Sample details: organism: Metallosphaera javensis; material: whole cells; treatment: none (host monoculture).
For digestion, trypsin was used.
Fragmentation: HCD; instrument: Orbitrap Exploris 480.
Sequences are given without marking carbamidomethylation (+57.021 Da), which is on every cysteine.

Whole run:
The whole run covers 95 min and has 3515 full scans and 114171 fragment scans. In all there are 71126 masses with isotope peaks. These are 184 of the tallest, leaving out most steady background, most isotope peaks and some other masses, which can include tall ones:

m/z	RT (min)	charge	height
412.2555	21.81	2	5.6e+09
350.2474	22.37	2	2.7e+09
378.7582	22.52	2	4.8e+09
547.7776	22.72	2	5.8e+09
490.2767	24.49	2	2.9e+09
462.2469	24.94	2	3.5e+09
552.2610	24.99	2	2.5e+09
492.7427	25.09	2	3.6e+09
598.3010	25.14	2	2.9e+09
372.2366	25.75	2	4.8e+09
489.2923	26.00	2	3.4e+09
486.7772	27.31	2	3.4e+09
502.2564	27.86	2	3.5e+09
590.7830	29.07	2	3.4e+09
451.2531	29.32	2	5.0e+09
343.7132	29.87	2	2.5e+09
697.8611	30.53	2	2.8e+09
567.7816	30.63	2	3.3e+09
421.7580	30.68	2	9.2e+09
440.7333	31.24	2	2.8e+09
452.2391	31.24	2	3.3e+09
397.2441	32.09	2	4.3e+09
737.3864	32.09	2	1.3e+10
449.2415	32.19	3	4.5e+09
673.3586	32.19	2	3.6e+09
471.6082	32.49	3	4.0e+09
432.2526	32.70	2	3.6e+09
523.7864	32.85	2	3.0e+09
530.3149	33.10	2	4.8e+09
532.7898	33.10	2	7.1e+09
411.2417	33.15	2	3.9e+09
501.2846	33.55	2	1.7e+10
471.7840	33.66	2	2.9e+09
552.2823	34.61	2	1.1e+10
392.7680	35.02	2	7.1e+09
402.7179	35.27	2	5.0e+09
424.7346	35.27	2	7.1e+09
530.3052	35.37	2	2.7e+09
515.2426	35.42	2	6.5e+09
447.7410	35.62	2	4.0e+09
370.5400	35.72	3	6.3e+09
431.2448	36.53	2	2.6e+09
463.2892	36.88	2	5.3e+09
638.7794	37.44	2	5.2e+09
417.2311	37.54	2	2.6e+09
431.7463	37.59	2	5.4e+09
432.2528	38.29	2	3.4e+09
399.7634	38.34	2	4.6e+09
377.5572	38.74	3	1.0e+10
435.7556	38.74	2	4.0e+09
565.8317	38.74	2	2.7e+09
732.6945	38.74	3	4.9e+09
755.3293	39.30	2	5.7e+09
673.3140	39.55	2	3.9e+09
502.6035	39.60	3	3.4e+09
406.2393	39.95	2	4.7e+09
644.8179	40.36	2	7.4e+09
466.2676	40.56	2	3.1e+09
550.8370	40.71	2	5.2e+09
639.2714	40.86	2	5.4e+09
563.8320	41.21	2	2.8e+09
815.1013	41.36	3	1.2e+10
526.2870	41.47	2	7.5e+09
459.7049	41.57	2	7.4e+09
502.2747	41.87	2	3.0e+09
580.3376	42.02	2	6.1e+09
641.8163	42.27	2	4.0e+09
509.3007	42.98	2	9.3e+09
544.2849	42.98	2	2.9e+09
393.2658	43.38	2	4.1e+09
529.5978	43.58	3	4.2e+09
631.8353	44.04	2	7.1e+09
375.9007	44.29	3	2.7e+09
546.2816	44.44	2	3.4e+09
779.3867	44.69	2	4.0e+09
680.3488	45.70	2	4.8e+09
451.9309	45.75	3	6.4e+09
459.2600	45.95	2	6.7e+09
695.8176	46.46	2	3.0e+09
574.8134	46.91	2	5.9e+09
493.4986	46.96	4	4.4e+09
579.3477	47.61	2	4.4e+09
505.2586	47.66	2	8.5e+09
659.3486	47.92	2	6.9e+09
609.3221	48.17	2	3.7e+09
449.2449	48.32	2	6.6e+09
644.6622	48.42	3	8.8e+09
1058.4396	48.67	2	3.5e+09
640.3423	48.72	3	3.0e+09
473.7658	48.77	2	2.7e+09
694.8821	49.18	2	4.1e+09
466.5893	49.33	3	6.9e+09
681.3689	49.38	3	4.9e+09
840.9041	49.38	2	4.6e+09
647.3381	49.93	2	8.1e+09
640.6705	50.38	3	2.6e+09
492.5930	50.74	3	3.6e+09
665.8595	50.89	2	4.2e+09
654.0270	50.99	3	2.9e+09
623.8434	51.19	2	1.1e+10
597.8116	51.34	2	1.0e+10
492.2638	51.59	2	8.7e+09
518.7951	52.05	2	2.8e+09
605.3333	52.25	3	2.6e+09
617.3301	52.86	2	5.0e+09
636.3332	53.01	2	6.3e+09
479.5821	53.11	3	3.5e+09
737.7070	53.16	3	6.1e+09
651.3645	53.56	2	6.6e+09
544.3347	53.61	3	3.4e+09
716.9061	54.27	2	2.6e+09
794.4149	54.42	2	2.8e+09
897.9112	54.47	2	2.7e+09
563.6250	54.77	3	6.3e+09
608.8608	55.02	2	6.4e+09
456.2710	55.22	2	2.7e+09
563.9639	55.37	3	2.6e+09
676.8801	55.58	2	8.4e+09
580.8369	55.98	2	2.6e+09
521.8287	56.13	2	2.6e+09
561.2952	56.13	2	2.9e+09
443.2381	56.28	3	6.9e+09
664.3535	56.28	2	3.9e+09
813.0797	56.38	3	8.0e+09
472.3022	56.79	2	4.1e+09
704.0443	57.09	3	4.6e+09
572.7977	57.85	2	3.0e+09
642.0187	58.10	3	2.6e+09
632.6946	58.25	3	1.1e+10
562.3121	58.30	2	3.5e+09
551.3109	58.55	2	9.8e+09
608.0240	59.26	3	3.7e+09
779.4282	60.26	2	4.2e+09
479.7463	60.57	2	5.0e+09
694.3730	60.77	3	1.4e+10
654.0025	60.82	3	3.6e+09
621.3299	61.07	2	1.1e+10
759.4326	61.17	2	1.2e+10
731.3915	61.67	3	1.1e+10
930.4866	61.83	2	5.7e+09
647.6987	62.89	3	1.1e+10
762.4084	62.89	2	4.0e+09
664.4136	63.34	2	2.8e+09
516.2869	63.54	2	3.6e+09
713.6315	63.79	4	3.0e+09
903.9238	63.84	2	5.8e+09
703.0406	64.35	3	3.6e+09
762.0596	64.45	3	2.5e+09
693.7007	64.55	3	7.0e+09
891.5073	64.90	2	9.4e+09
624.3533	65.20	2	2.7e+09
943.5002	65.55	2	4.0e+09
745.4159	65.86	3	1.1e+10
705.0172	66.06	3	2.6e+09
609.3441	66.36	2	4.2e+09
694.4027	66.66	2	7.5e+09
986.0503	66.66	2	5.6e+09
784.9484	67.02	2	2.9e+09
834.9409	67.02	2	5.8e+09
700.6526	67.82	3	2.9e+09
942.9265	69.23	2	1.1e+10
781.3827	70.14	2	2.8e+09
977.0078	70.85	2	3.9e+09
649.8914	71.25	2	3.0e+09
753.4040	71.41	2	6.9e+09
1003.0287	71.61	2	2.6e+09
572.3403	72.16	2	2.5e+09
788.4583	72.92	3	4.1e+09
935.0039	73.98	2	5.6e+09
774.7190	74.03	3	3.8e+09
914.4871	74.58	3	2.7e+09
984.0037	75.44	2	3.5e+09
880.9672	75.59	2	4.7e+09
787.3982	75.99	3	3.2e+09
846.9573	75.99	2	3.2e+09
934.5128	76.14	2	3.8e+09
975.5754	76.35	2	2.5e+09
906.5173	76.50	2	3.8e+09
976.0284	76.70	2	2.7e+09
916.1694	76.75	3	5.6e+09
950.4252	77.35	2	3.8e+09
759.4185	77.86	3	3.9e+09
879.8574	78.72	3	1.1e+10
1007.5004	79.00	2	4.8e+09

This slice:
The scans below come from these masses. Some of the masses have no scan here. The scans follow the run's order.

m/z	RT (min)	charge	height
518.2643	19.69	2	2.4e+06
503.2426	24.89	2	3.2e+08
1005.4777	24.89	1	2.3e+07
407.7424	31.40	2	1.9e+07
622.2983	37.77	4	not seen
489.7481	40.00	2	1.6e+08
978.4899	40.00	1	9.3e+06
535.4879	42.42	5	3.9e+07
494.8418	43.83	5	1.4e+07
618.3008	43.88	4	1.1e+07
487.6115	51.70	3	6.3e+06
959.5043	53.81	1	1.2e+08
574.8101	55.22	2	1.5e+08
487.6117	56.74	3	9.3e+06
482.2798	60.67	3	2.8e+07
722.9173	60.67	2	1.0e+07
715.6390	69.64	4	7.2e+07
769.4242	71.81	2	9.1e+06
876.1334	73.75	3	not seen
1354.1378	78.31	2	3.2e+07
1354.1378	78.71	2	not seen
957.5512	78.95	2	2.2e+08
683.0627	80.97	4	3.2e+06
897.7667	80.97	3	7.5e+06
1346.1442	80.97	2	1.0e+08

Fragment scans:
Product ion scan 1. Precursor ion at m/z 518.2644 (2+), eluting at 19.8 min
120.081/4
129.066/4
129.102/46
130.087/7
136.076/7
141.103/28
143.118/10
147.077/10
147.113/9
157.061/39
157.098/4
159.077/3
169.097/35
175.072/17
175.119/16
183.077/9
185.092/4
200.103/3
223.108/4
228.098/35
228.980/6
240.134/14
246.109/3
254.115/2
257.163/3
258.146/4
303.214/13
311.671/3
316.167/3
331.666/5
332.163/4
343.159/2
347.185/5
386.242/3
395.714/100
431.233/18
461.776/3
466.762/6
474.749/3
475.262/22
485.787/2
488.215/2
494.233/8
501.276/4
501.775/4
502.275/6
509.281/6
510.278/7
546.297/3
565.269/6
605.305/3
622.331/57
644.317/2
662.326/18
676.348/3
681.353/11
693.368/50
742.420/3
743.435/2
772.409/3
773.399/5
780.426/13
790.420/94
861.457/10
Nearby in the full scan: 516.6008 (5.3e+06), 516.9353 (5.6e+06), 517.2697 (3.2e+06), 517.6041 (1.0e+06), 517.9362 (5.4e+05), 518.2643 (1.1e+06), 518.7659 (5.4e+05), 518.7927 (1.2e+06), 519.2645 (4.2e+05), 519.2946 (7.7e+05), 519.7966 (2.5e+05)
Peak annotations:
m/z 147.113: y1 +K
m/z 303.214: y2 +R
m/z 475.262: y4 +GD
m/z 622.331: y5 +F
m/z 311.671: y5++
m/z 693.368: y6 +A
m/z 347.185: y6++
m/z 790.420: y7 +P
m/z 395.714: y7++
m/z 861.457: y8 +A
m/z 431.233: y8++
m/z 474.749: y9++ +S
m/z 175.072: b2 +SS
m/z 246.109: b3 +A
m/z 343.159: b4 +P
m/z 129.102: y1-H2O
m/z 130.087: y1-NH3
m/z 605.305: y5-NH3
m/z 772.409: y7-H2O
m/z 773.399: y7-NH3
m/z 157.061: b2-H2O
m/z 228.098: b3-H2O
m/z 147.077: a2
m/z 141.103: int(AP-CO)
m/z 159.077: int(SA)
m/z 169.097: int(AP)
m/z 240.134: int(APA)
m/z 316.167: int(PAF)
m/z 488.215: int(PAFGD)
m/z 644.317: int(PAFGDR)
m/z 120.081: Imm-F
Plausible peptides:
  SSAPAFGDRK	secure, 99%

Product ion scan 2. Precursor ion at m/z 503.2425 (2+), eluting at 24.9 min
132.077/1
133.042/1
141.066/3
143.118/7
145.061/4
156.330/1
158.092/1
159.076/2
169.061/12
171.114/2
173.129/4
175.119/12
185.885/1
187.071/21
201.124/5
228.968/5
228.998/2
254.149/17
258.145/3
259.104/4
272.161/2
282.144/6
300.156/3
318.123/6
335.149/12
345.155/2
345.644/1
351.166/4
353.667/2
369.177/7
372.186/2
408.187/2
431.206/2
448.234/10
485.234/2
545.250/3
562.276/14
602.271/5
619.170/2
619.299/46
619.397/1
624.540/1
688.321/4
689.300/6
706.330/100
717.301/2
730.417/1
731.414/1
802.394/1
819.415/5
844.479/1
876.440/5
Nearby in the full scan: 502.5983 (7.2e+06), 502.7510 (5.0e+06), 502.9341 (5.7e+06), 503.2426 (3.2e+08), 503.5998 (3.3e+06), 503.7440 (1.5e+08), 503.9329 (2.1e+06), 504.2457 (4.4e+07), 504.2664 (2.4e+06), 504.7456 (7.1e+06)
Peak annotations:
m/z 175.119: y1 +R
m/z 335.149: y2 +C
m/z 448.234: y3 +L
m/z 562.276: y4 +N
m/z 619.299: y5 +G
m/z 706.330: y6 +S
m/z 353.667: y6++
m/z 819.415: y7 +I
m/z 876.440: y8 +G
m/z 187.071: b2 +EG
m/z 300.156: b3 +I
m/z 158.092: y1-NH3
m/z 318.123: y2-NH3
m/z 431.206: y3-NH3
m/z 545.250: y4-NH3
m/z 602.271: y5-NH3
m/z 688.321: y6-H2O
m/z 689.300: y6-NH3
m/z 345.155: y6-NH3++
m/z 802.394: y7-NH3
m/z 169.061: b2-H2O
m/z 282.144: b3-H2O
m/z 369.177: b4-H2O
m/z 159.076: a2
m/z 272.161: a3
m/z 143.118: int(GI-CO)
m/z 145.061: int(SG)
m/z 171.114: int(GI)
m/z 173.129: int(IS-CO)
m/z 201.124: int(IS)
m/z 258.145: int(GIS)
m/z 259.104: int(SGN)
m/z 372.186: int(ISGN)
m/z 133.042: Imm-C(cam)
Plausible peptides:
  EGISGNLCR	secure, 99%

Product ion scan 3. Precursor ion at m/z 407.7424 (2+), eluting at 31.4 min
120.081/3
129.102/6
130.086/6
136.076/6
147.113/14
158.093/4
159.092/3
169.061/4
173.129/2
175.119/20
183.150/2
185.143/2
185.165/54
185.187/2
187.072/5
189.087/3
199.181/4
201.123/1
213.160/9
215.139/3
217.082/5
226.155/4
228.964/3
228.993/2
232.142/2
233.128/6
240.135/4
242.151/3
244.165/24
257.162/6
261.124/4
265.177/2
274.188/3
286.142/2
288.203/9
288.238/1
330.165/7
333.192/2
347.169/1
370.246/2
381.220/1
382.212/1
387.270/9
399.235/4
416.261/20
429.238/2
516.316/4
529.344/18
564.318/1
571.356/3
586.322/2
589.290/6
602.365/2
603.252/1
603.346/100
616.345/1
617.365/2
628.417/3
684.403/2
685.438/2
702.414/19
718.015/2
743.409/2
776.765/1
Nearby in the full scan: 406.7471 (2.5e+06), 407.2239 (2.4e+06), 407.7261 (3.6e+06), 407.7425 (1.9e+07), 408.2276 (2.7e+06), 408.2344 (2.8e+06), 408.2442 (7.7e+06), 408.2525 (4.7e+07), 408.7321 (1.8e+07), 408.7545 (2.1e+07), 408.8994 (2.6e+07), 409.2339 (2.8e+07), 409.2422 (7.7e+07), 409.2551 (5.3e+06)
Peak annotations:
m/z 175.119: y1 +R
m/z 288.203: y2 +L
m/z 416.261: y3 +Q
m/z 529.344: y4 +I
m/z 265.177: y4++
m/z 628.417: y5 +V
m/z 685.438: y6 +G
m/z 187.072: b2 +EG
m/z 286.142: b3 +V
m/z 158.093: y1-NH3
m/z 169.061: b2-H2O
m/z 381.220: b4-H2O
m/z 399.235: precursor-NH3++
Plausible peptides:
  EGVIQLR	secure, 99%

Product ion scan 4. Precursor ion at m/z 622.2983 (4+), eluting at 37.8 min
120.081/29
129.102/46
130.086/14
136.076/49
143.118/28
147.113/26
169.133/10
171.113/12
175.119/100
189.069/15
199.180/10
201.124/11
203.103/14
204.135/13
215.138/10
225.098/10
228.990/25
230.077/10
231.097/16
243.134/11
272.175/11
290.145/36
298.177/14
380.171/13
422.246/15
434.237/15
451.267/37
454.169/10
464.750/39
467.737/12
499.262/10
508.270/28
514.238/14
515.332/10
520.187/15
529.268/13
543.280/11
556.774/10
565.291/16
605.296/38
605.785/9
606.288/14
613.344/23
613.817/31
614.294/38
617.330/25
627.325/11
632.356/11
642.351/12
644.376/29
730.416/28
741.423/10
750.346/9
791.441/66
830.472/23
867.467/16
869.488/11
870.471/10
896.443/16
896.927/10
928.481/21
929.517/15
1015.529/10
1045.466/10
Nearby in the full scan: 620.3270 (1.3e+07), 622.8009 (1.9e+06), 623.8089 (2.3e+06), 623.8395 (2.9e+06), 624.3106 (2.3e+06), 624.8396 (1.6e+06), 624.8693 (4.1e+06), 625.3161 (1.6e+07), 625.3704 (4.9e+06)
Peak annotations:
m/z 175.119: y1 +R
m/z 467.737: y8++
m/z 189.069: b2 +MG
m/z 870.471: y8-CH4SO
m/z 514.238: b5-H2O
m/z 136.076: Imm-Y
Plausible peptides:
  MGIETVAVDRYDMAPAM(+15.99)HVAHR	uncertain, 55%
  anything else	uncertain, 45%

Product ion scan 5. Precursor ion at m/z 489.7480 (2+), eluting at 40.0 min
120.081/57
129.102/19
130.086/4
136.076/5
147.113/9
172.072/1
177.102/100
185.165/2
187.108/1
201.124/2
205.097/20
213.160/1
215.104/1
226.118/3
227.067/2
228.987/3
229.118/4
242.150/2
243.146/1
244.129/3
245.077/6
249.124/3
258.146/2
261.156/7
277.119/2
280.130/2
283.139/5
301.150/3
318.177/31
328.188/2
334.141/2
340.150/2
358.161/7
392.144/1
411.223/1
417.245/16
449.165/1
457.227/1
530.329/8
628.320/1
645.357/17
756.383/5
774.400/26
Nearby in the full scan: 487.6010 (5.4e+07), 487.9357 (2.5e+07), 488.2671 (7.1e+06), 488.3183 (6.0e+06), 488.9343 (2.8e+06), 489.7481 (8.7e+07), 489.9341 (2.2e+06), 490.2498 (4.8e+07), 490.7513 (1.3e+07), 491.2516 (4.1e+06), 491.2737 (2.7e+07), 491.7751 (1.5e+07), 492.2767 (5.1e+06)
Peak annotations:
m/z 147.113: y1 +K
m/z 261.156: y2 +N
m/z 318.177: y3 +G
m/z 417.245: y4 +V
m/z 530.329: y5 +L
m/z 645.357: y6 +N(+0.98)
m/z 774.400: y7 +E
m/z 205.097: b2 +GF
m/z 334.141: b3 +E
m/z 449.165: b4 +N(+0.98)
m/z 129.102: y1-H2O
m/z 130.086: y1-NH3
m/z 243.146: y2-H2O
m/z 244.129: y2-NH3
m/z 301.150: y3-NH3
m/z 756.383: y7-H2O
m/z 177.102: a2
m/z 172.072: int(GN)
m/z 185.165: int(LV-CO)
m/z 201.124: int(N(+0.98)L-CO)
m/z 213.160: int(LV)
m/z 227.067: int(EN(+0.98)-H2O)
m/z 229.118: int(N(+0.98)L)
m/z 245.077: int(EN(+0.98))
m/z 249.124: int(FE-CO)
m/z 277.119: int(FE)
m/z 328.188: int(N(+0.98)LV)
m/z 340.150: int(EN(+0.98)L-H2O)
m/z 358.161: int(EN(+0.98)L)
m/z 392.144: int(FEN(+0.98))
m/z 457.227: int(EN(+0.98)LV)
m/z 120.081: Imm-F
Plausible peptides:
  GFEN(+0.98)LVGNK	secure, 99%

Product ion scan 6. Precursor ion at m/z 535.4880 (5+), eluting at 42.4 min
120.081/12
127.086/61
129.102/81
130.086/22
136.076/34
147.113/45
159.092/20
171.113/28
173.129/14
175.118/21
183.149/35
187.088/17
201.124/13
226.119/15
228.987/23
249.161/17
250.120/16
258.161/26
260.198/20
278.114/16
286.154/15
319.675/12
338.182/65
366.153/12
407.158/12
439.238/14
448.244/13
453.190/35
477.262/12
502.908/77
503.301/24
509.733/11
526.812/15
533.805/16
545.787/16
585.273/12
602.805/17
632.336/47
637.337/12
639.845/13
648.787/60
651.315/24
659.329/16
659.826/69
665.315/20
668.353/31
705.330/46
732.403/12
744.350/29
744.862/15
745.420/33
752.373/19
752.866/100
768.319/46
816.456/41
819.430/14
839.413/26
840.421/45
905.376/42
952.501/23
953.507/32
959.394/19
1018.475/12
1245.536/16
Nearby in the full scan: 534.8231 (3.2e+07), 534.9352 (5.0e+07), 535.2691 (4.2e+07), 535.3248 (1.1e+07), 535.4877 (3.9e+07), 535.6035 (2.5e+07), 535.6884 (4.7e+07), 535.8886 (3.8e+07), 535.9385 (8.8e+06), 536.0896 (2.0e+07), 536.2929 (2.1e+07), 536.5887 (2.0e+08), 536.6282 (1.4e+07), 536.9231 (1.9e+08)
Peak annotations:
m/z 147.113: y1 +K
m/z 260.198: y2 +L
m/z 632.336: y5 +ES(+27.99)Q
m/z 745.420: y6 +L
m/z 816.456: y7 +A
m/z 953.507: y8 +H
m/z 477.262: y8++
m/z 533.805: y9++ +L
m/z 639.845: y11++ +PD
m/z 668.353: y12++ +G
m/z 732.403: y13++ +K
m/z 840.421: y15++ +TD
m/z 319.675: b5++
m/z 448.244: b8++ +GVT
m/z 129.102: y1-H2O
m/z 130.086: y1-NH3
m/z 659.826: y12-NH3++
m/z 439.238: b8-H2O++
m/z 120.081: Imm-F
Plausible peptides:
  KPQFHGVTVTDKGPDLHALES(+27.99)QLK	probable, 85%
  anything else	outside chance, 15%

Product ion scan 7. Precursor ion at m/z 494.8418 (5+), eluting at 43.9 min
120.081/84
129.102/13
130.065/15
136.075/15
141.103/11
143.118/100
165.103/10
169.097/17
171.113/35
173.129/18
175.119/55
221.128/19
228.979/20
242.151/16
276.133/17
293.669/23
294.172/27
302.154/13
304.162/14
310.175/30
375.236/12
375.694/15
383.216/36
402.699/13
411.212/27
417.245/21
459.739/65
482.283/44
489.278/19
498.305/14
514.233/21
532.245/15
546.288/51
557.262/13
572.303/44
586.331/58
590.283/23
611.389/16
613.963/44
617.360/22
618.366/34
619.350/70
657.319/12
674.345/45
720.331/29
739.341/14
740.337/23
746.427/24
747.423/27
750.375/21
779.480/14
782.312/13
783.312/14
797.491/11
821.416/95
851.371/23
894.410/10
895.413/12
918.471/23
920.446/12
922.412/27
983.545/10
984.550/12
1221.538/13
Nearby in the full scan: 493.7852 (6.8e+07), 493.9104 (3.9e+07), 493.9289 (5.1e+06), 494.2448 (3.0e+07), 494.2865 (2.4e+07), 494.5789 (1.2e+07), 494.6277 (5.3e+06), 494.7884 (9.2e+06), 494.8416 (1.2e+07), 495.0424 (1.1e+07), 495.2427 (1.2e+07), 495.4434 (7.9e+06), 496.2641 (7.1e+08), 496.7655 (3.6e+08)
Peak annotations:
m/z 175.119: y1 +R
m/z 383.216: y3 +AH
m/z 482.283: y4 +V
m/z 619.350: y5 +H
m/z 310.175: y5++
m/z 750.375: y6 +M
m/z 375.694: y6++
m/z 821.416: y7 +A
m/z 411.212: y7++
m/z 918.471: y8 +P
m/z 459.739: y8++
m/z 557.262: y14+++
m/z 590.283: y15+++ +V
m/z 920.446: y16++ +A
m/z 613.963: y16+++
m/z 302.154: b3 +MGI
m/z 532.245: b5 +ET
m/z 720.331: b20+++
m/z 402.699: y7-NH3++
m/z 514.233: b5-H2O
m/z 136.075: Imm-Y
Plausible peptides:
  MGIETVAVDRYDMAPAMHVAHR	secure, 99%

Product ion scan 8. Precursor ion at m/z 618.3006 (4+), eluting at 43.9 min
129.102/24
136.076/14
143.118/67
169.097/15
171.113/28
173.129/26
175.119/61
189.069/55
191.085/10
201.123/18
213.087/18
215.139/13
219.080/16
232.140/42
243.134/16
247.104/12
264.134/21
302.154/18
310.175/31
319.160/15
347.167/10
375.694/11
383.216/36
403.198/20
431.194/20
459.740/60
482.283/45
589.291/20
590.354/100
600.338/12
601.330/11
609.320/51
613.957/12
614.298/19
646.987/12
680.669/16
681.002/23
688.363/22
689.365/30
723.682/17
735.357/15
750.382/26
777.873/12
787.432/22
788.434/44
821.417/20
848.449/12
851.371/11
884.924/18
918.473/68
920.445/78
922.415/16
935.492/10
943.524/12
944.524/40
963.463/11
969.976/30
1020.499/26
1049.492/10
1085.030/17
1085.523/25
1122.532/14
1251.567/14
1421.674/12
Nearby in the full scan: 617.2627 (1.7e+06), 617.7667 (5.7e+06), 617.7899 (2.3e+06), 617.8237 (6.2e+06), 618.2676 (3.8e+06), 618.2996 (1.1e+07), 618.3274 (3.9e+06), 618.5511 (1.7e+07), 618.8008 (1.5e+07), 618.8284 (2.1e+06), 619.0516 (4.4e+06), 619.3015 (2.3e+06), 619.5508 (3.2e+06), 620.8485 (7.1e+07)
Same neutral mass as scan 7, at another charge and at about the same time. Shared peaks include that scan's y5++, y6, y6++, y7, y8, y8++, y16++ and y16+++.
Peak annotations:
m/z 175.119: y1 +R
m/z 383.216: y3 +AH
m/z 482.283: y4 +V
m/z 310.175: y5++ +H
m/z 750.382: y6 +M
m/z 375.694: y6++
m/z 821.417: y7 +A
m/z 918.473: y8 +P
m/z 459.740: y8++
m/z 777.873: y13++
m/z 884.924: y15++ +VD
m/z 920.445: y16++ +A
m/z 613.957: y16+++
m/z 969.976: y17++ +V
m/z 646.987: y17+++
m/z 1020.499: y18++ +T
m/z 680.669: y18+++
m/z 1085.030: y19++ +E
m/z 723.682: y19+++
m/z 189.069: b2 +MG
m/z 302.154: b3 +I
m/z 431.194: b4 +E
m/z 403.198: a4
m/z 143.118: int(GI-CO)
m/z 169.097: int(AP)
m/z 171.113: int(GI)
m/z 173.129: int(TV-CO)
m/z 201.123: int(TV)
m/z 215.139: int(IE-CO)
m/z 243.134: int(IE)
m/z 136.076: Imm-Y
m/z 681.002: y18+++ 13C
m/z 1085.523: y19++ 13C
Plausible peptides:
  MGIETVAVDRYDMAPAMHVAHR	secure, 99%

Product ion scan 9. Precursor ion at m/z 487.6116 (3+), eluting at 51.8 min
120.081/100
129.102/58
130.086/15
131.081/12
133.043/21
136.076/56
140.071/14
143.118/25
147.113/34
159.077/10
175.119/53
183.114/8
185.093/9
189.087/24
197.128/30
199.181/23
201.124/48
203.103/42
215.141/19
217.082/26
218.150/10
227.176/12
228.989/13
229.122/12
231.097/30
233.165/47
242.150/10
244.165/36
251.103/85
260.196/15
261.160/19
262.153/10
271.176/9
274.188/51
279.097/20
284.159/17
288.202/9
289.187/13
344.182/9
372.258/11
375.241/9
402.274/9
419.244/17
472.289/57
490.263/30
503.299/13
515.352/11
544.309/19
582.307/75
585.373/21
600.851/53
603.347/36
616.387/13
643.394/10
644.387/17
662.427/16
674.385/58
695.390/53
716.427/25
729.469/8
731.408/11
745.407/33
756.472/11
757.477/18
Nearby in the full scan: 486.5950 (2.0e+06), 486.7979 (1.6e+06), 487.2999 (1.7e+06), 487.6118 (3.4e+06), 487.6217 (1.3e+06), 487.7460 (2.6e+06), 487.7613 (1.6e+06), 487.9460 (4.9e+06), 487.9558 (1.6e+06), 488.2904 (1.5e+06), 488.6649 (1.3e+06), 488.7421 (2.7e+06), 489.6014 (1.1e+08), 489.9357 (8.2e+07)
Peak annotations:
m/z 147.113: y1 +K
m/z 244.165: y2 +P
m/z 372.258: y3 +K
m/z 503.299: y4 +M
m/z 616.387: y5 +L
m/z 729.469: y6 +L
m/z 231.097: b2 +TE
m/z 344.182: b3 +I
m/z 129.102: y1-H2O
m/z 130.086: y1-NH3
m/z 203.103: a2
Plausible peptides:
  TEILQM(+15.99)LLMKPK	probable, 90%

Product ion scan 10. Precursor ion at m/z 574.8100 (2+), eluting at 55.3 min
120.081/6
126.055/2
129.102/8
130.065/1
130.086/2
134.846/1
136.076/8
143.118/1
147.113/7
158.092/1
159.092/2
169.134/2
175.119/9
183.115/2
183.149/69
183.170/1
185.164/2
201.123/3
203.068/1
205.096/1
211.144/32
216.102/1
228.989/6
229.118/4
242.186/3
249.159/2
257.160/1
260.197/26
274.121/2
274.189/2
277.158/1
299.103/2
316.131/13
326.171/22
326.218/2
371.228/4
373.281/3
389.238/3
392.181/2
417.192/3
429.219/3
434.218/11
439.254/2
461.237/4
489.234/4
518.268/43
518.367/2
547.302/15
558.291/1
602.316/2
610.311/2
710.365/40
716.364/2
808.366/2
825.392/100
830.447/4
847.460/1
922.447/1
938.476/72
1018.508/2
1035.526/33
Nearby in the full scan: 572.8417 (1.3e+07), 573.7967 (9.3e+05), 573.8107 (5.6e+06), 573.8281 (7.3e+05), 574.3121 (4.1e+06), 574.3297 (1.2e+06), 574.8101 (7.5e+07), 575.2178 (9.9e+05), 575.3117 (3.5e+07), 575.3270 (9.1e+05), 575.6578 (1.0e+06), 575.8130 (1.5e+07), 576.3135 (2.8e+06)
Peak annotations:
m/z 175.119: y1 +R
m/z 274.189: y2 +V
m/z 434.218: y3 +C
m/z 547.302: y4 +L
m/z 710.365: y5 +Y
m/z 825.392: y6 +D
m/z 938.476: y7 +L
m/z 1035.526: y8 +P
m/z 518.268: y8++
m/z 211.144: b2 +IP
m/z 439.254: b4 +LD
m/z 602.316: b5 +Y
m/z 158.092: y1-NH3
m/z 257.160: y2-NH3
m/z 417.192: y3-NH3
m/z 808.366: y6-NH3
m/z 1018.508: y8-NH3
m/z 183.149: a2
m/z 201.123: int(LD-CO)
m/z 229.118: int(LD)
m/z 274.121: int(LC)
m/z 326.171: int(PLD)
m/z 392.181: int(LDY)
m/z 489.234: int(PLDY)
m/z 136.076: Imm-Y
Plausible peptides:
  IPLDYLCVR	secure, 99%

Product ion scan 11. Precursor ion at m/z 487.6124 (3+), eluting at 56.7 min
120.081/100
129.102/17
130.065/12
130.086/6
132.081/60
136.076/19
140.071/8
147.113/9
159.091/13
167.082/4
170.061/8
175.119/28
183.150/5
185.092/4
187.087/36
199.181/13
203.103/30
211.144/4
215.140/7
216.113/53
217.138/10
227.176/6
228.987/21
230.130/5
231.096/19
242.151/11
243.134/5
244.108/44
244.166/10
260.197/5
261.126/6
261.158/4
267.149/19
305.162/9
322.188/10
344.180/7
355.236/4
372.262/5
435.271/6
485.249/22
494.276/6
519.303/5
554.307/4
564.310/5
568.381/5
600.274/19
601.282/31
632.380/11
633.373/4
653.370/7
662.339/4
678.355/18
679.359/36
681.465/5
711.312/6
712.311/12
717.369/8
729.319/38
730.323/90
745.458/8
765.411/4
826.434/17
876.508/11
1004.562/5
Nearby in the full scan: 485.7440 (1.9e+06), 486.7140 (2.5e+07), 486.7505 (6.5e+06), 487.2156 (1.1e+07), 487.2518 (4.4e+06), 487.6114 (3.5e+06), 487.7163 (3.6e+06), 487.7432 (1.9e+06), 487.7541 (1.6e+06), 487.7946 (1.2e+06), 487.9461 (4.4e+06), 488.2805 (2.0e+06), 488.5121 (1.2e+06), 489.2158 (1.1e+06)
The same precursor as scan 9, but 5 min later. A modification may sit on another residue here, which would move the fragments between the two sites. Recurring here: that scan's b2, b3, y1, y2 and y3.
Peak annotations:
m/z 147.113: y1 +K
m/z 244.166: y2 +P
m/z 372.262: y3 +K
m/z 519.303: y4 +M(+15.99)
m/z 632.380: y5 +L
m/z 745.458: y6 +L
m/z 876.508: y7 +M
m/z 1004.562: y8 +Q
m/z 231.096: b2 +TE
m/z 344.180: b3 +I
m/z 129.102: y1-H2O
m/z 130.086: y1-NH3
m/z 355.236: y3-NH3
m/z 568.381: y5-CH4SO
m/z 681.465: y6-CH4SO
m/z 494.276: y8-NH3++
m/z 203.103: a2
Plausible peptides:
  TEILQMLLM(+15.99)KPK	probable, 90%

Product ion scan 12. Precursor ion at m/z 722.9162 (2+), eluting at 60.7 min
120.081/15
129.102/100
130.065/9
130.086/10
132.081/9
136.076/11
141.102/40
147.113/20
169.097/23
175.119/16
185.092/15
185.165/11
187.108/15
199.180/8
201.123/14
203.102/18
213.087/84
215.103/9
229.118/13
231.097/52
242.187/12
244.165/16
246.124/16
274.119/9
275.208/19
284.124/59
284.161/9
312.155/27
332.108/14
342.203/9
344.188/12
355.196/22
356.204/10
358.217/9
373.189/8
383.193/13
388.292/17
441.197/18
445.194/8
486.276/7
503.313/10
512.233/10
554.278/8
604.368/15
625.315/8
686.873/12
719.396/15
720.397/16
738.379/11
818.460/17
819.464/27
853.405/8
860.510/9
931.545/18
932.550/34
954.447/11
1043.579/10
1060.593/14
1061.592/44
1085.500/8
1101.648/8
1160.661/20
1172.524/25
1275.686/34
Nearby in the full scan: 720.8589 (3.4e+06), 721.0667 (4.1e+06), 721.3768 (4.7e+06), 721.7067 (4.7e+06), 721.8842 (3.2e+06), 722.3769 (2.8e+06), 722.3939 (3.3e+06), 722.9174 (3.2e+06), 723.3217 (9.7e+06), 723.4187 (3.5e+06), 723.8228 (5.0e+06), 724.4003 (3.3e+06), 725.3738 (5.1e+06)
Compared with scan 9, the neutral mass is about 16.00 Da lighter. Shared peaks include that scan's b2, b3, y1 and y2.
Peak annotations:
m/z 147.113: y1 +K
m/z 244.165: y2 +P
m/z 860.510: y7
m/z 1101.648: y9 +LQ
m/z 231.097: b2 +TE
m/z 344.188: b3 +I
m/z 129.102: y1-H2O
m/z 130.086: y1-NH3
m/z 486.276: y4-NH3
m/z 213.087: b2-H2O
m/z 203.102: a2
Plausible peptides:
  TEILQMLLMKPK	probable, 90%

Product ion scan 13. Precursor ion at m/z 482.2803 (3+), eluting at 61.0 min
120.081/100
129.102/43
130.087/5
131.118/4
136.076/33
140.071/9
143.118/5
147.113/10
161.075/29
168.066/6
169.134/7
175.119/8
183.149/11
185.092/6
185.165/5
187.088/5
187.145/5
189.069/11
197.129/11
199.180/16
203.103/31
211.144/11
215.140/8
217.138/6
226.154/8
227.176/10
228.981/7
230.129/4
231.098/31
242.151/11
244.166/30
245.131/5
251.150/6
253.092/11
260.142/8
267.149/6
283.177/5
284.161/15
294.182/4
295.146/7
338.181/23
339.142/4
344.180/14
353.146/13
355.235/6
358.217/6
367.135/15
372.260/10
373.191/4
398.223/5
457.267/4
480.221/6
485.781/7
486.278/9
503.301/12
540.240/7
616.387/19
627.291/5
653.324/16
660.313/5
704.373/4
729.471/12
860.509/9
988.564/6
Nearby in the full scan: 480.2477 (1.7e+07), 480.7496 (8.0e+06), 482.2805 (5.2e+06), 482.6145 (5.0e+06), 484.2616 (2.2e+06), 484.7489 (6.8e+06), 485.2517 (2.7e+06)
The same neutral mass as scan 12, at another charge and at about the same time. Recurring here: scan 12's b2, b3, y1, y2 and y7.
Peak annotations:
m/z 147.113: y1 +K
m/z 244.166: y2 +P
m/z 372.260: y3 +K
m/z 503.301: y4 +M
m/z 616.387: y5 +L
m/z 729.471: y6 +L
m/z 860.509: y7 +M
m/z 988.564: y8 +Q
m/z 231.098: b2 +TE
m/z 344.180: b3 +I
m/z 457.267: b4 +L
m/z 129.102: y1-H2O
m/z 130.087: y1-NH3
m/z 226.154: y2-H2O
m/z 355.235: y3-NH3
m/z 486.278: y4-NH3
m/z 203.103: a2
m/z 358.217: int(MLL)
m/z 373.191: int(LQM)
Plausible peptides:
  TEILQMLLMKPK	secure, 99%

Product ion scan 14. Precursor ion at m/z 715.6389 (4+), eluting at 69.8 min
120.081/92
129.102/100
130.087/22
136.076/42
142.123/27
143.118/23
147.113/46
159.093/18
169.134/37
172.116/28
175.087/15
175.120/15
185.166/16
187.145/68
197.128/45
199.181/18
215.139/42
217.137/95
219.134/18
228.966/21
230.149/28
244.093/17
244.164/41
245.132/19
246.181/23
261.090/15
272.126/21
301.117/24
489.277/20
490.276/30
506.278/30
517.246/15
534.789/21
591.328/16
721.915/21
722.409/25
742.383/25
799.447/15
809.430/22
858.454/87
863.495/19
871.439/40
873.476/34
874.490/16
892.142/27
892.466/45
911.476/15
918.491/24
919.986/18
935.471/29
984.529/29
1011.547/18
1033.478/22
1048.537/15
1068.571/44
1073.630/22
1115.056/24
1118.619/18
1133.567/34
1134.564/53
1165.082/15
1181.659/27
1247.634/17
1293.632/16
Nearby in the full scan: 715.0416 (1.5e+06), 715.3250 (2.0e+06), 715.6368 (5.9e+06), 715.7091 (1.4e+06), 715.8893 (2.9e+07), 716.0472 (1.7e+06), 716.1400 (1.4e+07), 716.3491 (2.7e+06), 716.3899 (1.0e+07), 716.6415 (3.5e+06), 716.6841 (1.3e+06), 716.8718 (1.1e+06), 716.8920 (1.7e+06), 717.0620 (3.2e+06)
Peak annotations: no ion series assigned
Plausible peptides: unknown

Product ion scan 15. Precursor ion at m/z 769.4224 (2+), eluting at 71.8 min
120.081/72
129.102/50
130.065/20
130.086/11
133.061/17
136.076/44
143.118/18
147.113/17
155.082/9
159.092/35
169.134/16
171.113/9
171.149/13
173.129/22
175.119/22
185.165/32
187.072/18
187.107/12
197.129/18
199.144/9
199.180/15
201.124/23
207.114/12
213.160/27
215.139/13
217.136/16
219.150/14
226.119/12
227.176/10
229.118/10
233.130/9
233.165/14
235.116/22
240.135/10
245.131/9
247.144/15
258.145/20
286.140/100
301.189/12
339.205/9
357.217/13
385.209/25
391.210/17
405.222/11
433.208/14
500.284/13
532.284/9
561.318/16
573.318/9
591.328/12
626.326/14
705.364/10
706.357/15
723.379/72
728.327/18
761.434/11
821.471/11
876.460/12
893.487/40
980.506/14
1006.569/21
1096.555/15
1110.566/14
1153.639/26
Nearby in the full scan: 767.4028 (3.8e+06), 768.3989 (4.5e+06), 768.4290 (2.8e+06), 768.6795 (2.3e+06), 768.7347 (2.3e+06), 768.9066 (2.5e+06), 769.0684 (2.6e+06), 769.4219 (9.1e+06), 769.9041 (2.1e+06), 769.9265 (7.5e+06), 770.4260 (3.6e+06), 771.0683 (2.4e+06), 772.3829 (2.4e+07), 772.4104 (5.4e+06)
Peak annotations:
m/z 133.061: y1 +N
m/z 626.326: y6
m/z 723.379: y7 +P
m/z 893.487: y9 +GL
m/z 1006.569: y10 +L
m/z 1153.639: y11 +F
m/z 187.072: b2 +AD
m/z 286.140: b3 +V
m/z 385.209: b4 +V
m/z 229.118: y2-NH3
m/z 705.364: y7-H2O
m/z 706.357: y7-NH3
m/z 876.460: y9-NH3
m/z 258.145: a3
m/z 391.210: int(PHGV)
m/z 405.222: int(GLPH)
m/z 591.328: int(PHGVSL)
m/z 120.081: Imm-F
Plausible peptides:
  ADVVFLGLPHGVSLN	secure, 99%

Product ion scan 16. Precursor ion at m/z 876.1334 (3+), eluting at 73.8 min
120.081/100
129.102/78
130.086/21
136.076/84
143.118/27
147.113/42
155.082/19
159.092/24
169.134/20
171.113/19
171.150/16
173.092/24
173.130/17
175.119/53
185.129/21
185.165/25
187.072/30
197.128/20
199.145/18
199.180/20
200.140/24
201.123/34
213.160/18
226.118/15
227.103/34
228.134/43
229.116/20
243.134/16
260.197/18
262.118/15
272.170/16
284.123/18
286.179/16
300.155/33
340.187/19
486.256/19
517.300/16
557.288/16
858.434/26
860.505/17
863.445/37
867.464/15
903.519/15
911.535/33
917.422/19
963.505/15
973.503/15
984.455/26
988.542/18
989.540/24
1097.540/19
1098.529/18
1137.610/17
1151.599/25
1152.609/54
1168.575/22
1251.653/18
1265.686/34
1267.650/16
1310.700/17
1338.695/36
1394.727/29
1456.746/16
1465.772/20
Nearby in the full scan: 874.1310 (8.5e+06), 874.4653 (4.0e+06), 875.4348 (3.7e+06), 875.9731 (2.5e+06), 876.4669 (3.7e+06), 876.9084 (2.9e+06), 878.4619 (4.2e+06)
Peak annotations:
m/z 147.113: y1 +K
m/z 260.197: y2 +I
m/z 1456.746: y14
m/z 863.445: y17++ +PTA
m/z 963.505: y19++ +SI
m/z 228.134: b2 +LN
m/z 129.102: y1-H2O
m/z 130.086: y1-NH3
m/z 201.123: y4-NH3++
m/z 200.140: a2
m/z 120.081: Imm-F
Plausible peptides:
  LNVNFISIPTAPSHDGITSPFASIK	probable, 90%

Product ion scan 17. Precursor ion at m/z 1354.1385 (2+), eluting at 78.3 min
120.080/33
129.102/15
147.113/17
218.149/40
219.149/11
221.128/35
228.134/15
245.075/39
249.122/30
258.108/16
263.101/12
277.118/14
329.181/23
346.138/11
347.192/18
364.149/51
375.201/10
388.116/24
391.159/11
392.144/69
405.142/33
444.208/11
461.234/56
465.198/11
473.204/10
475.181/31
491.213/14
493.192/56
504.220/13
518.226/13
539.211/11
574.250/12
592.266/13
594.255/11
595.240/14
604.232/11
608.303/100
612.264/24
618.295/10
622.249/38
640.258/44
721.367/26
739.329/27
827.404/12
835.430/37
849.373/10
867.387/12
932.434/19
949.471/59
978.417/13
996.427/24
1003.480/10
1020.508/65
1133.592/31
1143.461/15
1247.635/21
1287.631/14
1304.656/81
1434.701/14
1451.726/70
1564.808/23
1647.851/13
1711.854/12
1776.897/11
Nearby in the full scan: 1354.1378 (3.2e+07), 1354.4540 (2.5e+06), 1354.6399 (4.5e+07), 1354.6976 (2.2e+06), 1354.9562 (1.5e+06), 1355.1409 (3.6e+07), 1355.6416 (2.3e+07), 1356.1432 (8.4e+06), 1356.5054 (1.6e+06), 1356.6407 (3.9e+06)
Peak annotations:
m/z 147.113: y1 +K
m/z 218.149: y2 +A
m/z 347.192: y3 +E
m/z 461.234: y4 +N
m/z 608.303: y5 +F
m/z 835.430: y7 +NI
m/z 949.471: y8 +N
m/z 1020.508: y9 +A
m/z 1133.592: y10 +L
m/z 1247.635: y11 +N
m/z 1304.656: y12 +G
m/z 1451.726: y13 +F
m/z 1564.808: y14 +I
m/z 1711.854: y15 +M(+15.99)
m/z 249.122: b2 +TF
m/z 364.149: b3 +D
m/z 493.192: b4 +E
m/z 640.258: b5 +F
m/z 739.329: b6 +V
m/z 867.387: b7 +Q
m/z 996.427: b8 +E
m/z 1143.461: b9 +M(+15.99)
m/z 129.102: y1-H2O
m/z 329.181: y3-H2O
m/z 444.208: y4-NH3
m/z 1003.480: y9-NH3
m/z 1287.631: y12-NH3
m/z 1434.701: y13-NH3
m/z 1647.851: y15-CH4SO
m/z 1776.897: y16-CH4SO
m/z 346.138: b3-H2O
m/z 475.181: b4-H2O
m/z 622.249: b5-H2O
m/z 849.373: b7-H2O
m/z 978.417: b8-H2O
m/z 221.128: a2
m/z 465.198: a4
m/z 612.264: a5
m/z 228.134: int(VQ)
m/z 245.075: int(DE)
m/z 258.108: int(QE)
m/z 263.101: int(FD)
m/z 277.118: int(EF)
m/z 375.201: int(FVQ)
m/z 391.159: int(FNE)
m/z 392.144: int(FDE)
m/z 405.142: int(QEM(+15.99))
m/z 491.213: int(DEFV)
m/z 518.226: int(QEM(+15.99)I)
m/z 539.211: int(FDEF)
m/z 120.080: Imm-F
Plausible peptides:
  TFDEFVQEM(+15.99)IFGNLANNIFNEAK	secure, 99%

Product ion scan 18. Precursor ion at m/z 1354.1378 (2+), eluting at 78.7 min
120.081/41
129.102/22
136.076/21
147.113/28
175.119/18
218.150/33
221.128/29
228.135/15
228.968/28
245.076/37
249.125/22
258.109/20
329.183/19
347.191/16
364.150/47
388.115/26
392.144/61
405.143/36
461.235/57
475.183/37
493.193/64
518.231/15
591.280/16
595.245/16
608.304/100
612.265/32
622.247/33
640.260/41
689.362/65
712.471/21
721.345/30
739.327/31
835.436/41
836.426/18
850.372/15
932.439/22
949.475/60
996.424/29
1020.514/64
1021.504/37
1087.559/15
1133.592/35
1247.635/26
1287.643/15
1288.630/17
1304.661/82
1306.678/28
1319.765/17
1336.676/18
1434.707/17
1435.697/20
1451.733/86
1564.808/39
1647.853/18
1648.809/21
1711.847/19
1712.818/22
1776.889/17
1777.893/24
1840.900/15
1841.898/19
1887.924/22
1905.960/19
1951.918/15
Same precursor as scan 17 and at about the same time. The peaks in common include that scan's y8, y9, y10, y11, y12, y13, y14 and y15.
Peak annotations:
m/z 147.113: y1 +K
m/z 218.150: y2 +A
m/z 347.191: y3 +E
m/z 461.235: y4 +N
m/z 608.304: y5 +F
m/z 835.436: y7 +NI
m/z 949.475: y8 +N
m/z 1020.514: y9 +A
m/z 1133.592: y10 +L
m/z 1247.635: y11 +N
m/z 1304.661: y12 +G
m/z 1451.733: y13 +F
m/z 1564.808: y14 +I
m/z 1711.847: y15 +M(+15.99)
m/z 1840.900: y16 +E
m/z 249.125: b2 +TF
m/z 364.150: b3 +D
m/z 493.193: b4 +E
m/z 640.260: b5 +F
m/z 739.327: b6 +V
m/z 996.424: b8 +QE
m/z 129.102: y1-H2O
m/z 329.183: y3-H2O
m/z 591.280: y5-NH3
m/z 932.439: y8-NH3
m/z 1287.643: y12-NH3
m/z 1434.707: y13-NH3
m/z 1647.853: y15-CH4SO
m/z 1776.889: y16-CH4SO
m/z 1951.918: y17-NH3
m/z 475.183: b4-H2O
m/z 622.247: b5-H2O
m/z 850.372: b7-NH3
m/z 221.128: a2
m/z 612.265: a5
m/z 228.135: int(VQ)
m/z 245.076: int(DE)
m/z 258.109: int(QE)
m/z 392.144: int(FDE)
m/z 405.143: int(QEM(+15.99))
m/z 518.231: int(QEM(+15.99)I)
m/z 120.081: Imm-F
m/z 1777.893: y16-CH4SO 13C
m/z 1841.898: y16 13C
Plausible peptides:
  TFDEFVQEM(+15.99)IFGNLANNIFNEAK	secure, 99%

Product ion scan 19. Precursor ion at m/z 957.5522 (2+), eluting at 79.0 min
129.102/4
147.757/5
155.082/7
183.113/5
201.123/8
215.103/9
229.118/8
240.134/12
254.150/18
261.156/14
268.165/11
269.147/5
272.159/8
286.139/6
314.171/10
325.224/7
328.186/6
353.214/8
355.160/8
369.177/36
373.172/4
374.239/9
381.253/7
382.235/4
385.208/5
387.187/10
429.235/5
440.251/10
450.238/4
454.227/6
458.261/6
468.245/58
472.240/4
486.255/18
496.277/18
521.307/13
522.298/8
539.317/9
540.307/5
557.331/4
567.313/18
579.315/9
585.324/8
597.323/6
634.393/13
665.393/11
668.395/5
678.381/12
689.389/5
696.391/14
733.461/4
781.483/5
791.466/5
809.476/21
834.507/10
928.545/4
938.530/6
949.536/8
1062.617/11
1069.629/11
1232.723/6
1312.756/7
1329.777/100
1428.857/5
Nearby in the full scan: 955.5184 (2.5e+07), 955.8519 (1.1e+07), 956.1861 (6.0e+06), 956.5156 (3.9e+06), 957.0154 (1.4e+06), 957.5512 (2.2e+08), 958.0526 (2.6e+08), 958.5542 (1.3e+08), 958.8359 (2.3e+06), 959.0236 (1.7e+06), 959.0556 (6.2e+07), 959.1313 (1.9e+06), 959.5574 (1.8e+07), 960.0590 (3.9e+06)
Peak annotations:
m/z 261.156: y2 +NK
m/z 374.239: y3 +I
m/z 521.307: y4 +F
m/z 634.393: y5 +L
m/z 733.461: y6 +V
m/z 834.507: y7 +T
m/z 949.536: y8 +D
m/z 1062.617: y9 +L
m/z 1232.723: y11 +GI
m/z 1329.777: y12 +P
m/z 665.393: y12++
m/z 1428.857: y13 +V
m/z 215.103: b2 +VD
m/z 328.186: b3 +L
m/z 385.208: b4 +G
m/z 486.255: b5 +T
m/z 585.324: b6 +V
m/z 129.102: y1-H2O
m/z 1312.756: y12-NH3
m/z 468.245: b5-H2O
m/z 567.313: b6-H2O
m/z 458.261: a5
m/z 557.331: a6
m/z 155.082: int(PG)
m/z 183.113: int(TV-H2O)
m/z 201.123: int(TV)
m/z 229.118: int(DL)
m/z 254.150: int(VPG)
m/z 268.165: int(PGI)
m/z 272.159: int(LGT)
m/z 286.139: int(DLG)
m/z 381.253: int(PGIL)
m/z 387.187: int(DLGT)
m/z 429.235: int(LDTV)
m/z 496.277: int(PGILD)
m/z 597.323: int(PGILDT)
Plausible peptides:
  VDLGTVPGILDTVLFINK	secure, 99%

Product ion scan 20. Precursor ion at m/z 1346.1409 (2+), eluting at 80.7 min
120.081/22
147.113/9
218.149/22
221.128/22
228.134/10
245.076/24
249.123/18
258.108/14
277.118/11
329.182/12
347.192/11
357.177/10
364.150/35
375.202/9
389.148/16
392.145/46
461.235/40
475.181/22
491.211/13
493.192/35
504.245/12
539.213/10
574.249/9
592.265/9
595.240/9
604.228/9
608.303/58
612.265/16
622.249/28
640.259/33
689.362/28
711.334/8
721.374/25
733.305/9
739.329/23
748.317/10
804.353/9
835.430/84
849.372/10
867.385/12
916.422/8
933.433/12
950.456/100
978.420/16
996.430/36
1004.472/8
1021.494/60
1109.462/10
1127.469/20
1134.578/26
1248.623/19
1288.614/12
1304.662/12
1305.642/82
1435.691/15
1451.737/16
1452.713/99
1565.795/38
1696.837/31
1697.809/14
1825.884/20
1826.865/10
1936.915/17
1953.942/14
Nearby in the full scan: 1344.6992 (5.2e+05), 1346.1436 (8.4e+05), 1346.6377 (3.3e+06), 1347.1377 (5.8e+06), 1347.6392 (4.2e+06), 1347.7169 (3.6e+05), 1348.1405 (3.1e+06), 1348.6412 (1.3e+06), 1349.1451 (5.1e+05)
Against scan 18, this peptide measures about 15.99 Da lighter. Shared peaks include scan 18's y1, y2, y3, y4, y5, y7, y12 and y13.
Peak annotations:
m/z 147.113: y1 +K
m/z 218.149: y2 +A
m/z 347.192: y3 +E
m/z 461.235: y4 +N
m/z 608.303: y5 +F
m/z 835.430: y7 +NI
m/z 1304.662: y12
m/z 1451.737: y13 +F
m/z 249.123: b2 +TF
m/z 364.150: b3 +D
m/z 493.192: b4 +E
m/z 640.259: b5 +F
m/z 739.329: b6 +V
m/z 867.385: b7 +Q
m/z 996.430: b8 +E
m/z 1127.469: b9 +M
m/z 329.182: y3-H2O
m/z 475.181: b4-H2O
m/z 622.249: b5-H2O
m/z 849.372: b7-H2O
m/z 978.420: b8-H2O
m/z 1109.462: b9-H2O
m/z 221.128: a2
m/z 612.265: a5
m/z 711.334: a6
m/z 228.134: int(VQ)
m/z 245.076: int(DE)
m/z 258.108: int(QE)
m/z 277.118: int(EF)
m/z 357.177: int(VQE)
m/z 375.202: int(FVQ)
m/z 389.148: int(QEM)
m/z 392.145: int(FDE)
m/z 491.211: int(DEFV)
m/z 504.245: int(EFVQ)
m/z 539.213: int(FDEF)
m/z 120.081: Imm-F
Plausible peptides:
  TFDEFVQEMIFGNLANNIFNEAK	secure, 99%

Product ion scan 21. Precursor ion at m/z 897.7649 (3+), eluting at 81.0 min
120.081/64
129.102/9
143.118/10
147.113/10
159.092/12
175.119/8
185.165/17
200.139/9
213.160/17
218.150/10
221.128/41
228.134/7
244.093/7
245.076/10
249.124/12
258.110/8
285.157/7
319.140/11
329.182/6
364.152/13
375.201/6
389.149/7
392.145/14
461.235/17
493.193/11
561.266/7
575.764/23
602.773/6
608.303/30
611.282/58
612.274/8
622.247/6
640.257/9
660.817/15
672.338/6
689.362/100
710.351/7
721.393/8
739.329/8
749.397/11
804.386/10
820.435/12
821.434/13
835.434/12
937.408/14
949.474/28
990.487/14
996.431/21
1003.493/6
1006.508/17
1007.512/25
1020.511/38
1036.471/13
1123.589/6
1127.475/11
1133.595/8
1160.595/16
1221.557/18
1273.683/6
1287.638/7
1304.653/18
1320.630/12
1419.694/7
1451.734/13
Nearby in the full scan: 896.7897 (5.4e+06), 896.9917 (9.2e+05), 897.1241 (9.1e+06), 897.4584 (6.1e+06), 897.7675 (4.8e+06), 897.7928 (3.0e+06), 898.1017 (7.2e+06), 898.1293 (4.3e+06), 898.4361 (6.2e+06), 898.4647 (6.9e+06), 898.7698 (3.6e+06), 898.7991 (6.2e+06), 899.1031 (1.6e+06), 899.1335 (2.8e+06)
The same neutral mass as scan 20, in a different charge state and at about the same time. The peaks in common include that scan's b9, y1, y2, y4, y5, y7, y12 and y13.
Peak annotations:
m/z 147.113: y1 +K
m/z 218.150: y2 +A
m/z 461.235: y4 +NE
m/z 608.303: y5 +F
m/z 721.393: y6 +I
m/z 835.434: y7 +N
m/z 949.474: y8 +N
m/z 1020.511: y9 +A
m/z 1133.595: y10 +L
m/z 1304.653: y12 +GN
m/z 1451.734: y13 +F
m/z 249.124: b2 +TF
m/z 364.152: b3 +D
m/z 493.193: b4 +E
m/z 640.257: b5 +F
m/z 739.329: b6 +V
m/z 996.431: b8 +QE
m/z 1127.475: b9 +M
m/z 129.102: y1-H2O
m/z 200.139: y2-H2O
m/z 329.182: y3-H2O
m/z 1003.493: y9-NH3
m/z 1287.638: y12-NH3
m/z 622.247: b5-H2O
m/z 221.128: a2
m/z 228.134: int(VQ)
m/z 244.093: int(NE)
m/z 245.076: int(DE)
m/z 258.110: int(QE)
m/z 285.157: int(GNL)
m/z 319.140: int(FGN)
m/z 375.201: int(FVQ)
m/z 389.149: int(QEM)
m/z 392.145: int(FDE)
m/z 120.081: Imm-F
Plausible peptides:
  TFDEFVQEMIFGNLANNIFNEAK	secure, 99%

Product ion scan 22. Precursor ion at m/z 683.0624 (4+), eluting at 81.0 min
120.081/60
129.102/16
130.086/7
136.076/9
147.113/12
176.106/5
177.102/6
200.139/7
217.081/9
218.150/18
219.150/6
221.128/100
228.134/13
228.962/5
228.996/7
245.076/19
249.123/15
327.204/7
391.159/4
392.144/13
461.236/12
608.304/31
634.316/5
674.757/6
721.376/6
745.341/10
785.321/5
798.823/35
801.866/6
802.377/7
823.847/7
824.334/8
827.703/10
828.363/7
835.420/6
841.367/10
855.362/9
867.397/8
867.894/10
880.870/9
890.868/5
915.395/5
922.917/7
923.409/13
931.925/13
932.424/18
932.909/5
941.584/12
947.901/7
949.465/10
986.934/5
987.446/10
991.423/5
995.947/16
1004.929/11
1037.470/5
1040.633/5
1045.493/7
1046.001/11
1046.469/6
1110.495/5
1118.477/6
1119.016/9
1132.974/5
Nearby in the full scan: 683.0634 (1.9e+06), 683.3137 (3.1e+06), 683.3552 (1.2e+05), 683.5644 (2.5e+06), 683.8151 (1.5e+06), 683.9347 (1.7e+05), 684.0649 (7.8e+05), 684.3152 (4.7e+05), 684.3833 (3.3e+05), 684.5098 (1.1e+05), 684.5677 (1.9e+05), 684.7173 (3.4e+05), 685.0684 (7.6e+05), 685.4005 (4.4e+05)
Compared with scan 21, the neutral mass is about 37.95 Da heavier. The peaks in common include that scan's b2, y1, y2, y4, y5, y7 and y8.
Peak annotations:
m/z 147.113: y1 +K
m/z 218.150: y2 +A
m/z 461.236: y4 +NE
m/z 608.304: y5 +F
m/z 721.376: y6 +I
m/z 835.420: y7 +N
m/z 949.465: y8 +N
m/z 931.925: y16++
m/z 995.947: y17++ +Q
m/z 1045.493: y18++ +V
m/z 1119.016: y19++ +F
m/z 249.123: b2 +TF
m/z 867.397: b7
m/z 129.102: y1-H2O
m/z 130.086: y1-NH3
m/z 200.139: y2-H2O
m/z 922.917: y16-H2O++
m/z 923.409: y16-NH3++
m/z 986.934: y17-H2O++
m/z 987.446: y17-NH3++
m/z 1110.495: y19-NH3++
m/z 221.128: a2
m/z 217.081: int(DE-CO)
m/z 228.134: int(VQ)
m/z 245.076: int(DE)
m/z 391.159: int(FNE)
m/z 392.144: int(FDE)
m/z 120.081: Imm-F
m/z 932.424: y16++ 13C
m/z 1046.001: y18++ 13C
Plausible peptides:
  TFDEFVQEMIFGNLANNIFNEAK plus a calcium ion in place of two protons (+37.947 Da), site not determined	probable, 90%

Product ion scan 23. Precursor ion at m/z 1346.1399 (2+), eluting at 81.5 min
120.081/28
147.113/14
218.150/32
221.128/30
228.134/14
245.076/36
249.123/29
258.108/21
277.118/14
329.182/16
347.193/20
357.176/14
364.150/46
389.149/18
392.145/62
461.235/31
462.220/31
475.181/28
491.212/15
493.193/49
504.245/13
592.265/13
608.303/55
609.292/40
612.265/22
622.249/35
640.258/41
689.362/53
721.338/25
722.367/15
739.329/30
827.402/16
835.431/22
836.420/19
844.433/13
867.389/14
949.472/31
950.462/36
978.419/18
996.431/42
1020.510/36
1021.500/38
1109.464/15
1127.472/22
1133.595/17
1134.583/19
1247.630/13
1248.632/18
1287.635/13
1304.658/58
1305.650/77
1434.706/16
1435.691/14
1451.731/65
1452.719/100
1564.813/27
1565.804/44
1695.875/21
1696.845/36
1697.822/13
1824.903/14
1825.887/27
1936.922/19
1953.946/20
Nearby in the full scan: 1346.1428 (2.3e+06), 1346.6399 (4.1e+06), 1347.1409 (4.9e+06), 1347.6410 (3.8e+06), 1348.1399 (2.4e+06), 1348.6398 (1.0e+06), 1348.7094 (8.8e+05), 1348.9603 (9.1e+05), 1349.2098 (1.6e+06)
Same precursor as scan 20. Recurring here: that scan's y1, y2, y3, y4, y5, y7, y12 and y13.
Peak annotations:
m/z 147.113: y1 +K
m/z 218.150: y2 +A
m/z 347.193: y3 +E
m/z 461.235: y4 +N
m/z 608.303: y5 +F
m/z 835.431: y7 +NI
m/z 949.472: y8 +N
m/z 1020.510: y9 +A
m/z 1133.595: y10 +L
m/z 1247.630: y11 +N
m/z 1304.658: y12 +G
m/z 1451.731: y13 +F
m/z 1564.813: y14 +I
m/z 1824.903: y16 +EM
m/z 249.123: b2 +TF
m/z 364.150: b3 +D
m/z 493.193: b4 +E
m/z 640.258: b5 +F
m/z 739.329: b6 +V
m/z 867.389: b7 +Q
m/z 996.431: b8 +E
m/z 1127.472: b9 +M
m/z 329.182: y3-H2O
m/z 1287.635: y12-NH3
m/z 1434.706: y13-NH3
m/z 475.181: b4-H2O
m/z 622.249: b5-H2O
m/z 978.419: b8-H2O
m/z 1109.464: b9-H2O
m/z 221.128: a2
m/z 612.265: a5
m/z 228.134: int(VQ)
m/z 245.076: int(DE)
m/z 258.108: int(QE)
m/z 277.118: int(EF)
m/z 357.176: int(VQE)
m/z 389.149: int(QEM)
m/z 392.145: int(FDE)
m/z 491.212: int(DEFV)
m/z 504.245: int(EFVQ)
m/z 120.081: Imm-F
m/z 1248.632: y11 13C
m/z 1565.804: y14 13C
Plausible peptides:
  TFDEFVQEMIFGNLANNIFNEAK	secure, 99%

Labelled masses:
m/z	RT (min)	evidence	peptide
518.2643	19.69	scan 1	SSAPAFGDRK
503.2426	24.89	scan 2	EGISGNLCR
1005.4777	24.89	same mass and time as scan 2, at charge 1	EGISGNLCR
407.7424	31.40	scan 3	EGVIQLR
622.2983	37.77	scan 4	MGIETVAVDRYDMAPAM(+15.99)HVAHR (uncertain)
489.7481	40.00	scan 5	GFEN(+0.98)LVGNK
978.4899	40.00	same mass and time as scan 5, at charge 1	GFEN(+0.98)LVGNK
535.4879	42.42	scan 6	KPQFHGVTVTDKGPDLHALES(+27.99)QLK
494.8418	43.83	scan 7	MGIETVAVDRYDMAPAMHVAHR
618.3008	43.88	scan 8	MGIETVAVDRYDMAPAMHVAHR
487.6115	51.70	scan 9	TEILQM(+15.99)LLMKPK
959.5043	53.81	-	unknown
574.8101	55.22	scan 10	IPLDYLCVR
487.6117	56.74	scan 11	TEILQMLLM(+15.99)KPK
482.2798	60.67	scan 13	TEILQMLLMKPK
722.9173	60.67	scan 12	TEILQMLLMKPK
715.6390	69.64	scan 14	unknown
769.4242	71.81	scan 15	ADVVFLGLPHGVSLN
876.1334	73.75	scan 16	LNVNFISIPTAPSHDGITSPFASIK
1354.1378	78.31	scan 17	TFDEFVQEM(+15.99)IFGNLANNIFNEAK
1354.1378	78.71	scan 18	TFDEFVQEM(+15.99)IFGNLANNIFNEAK
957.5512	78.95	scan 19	VDLGTVPGILDTVLFINK
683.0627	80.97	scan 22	TFDEFVQEMIFGNLANNIFNEAK with a calcium ion in place of two protons (+37.947 Da) (unlocalised)
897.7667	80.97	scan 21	TFDEFVQEMIFGNLANNIFNEAK
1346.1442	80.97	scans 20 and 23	TFDEFVQEMIFGNLANNIFNEAK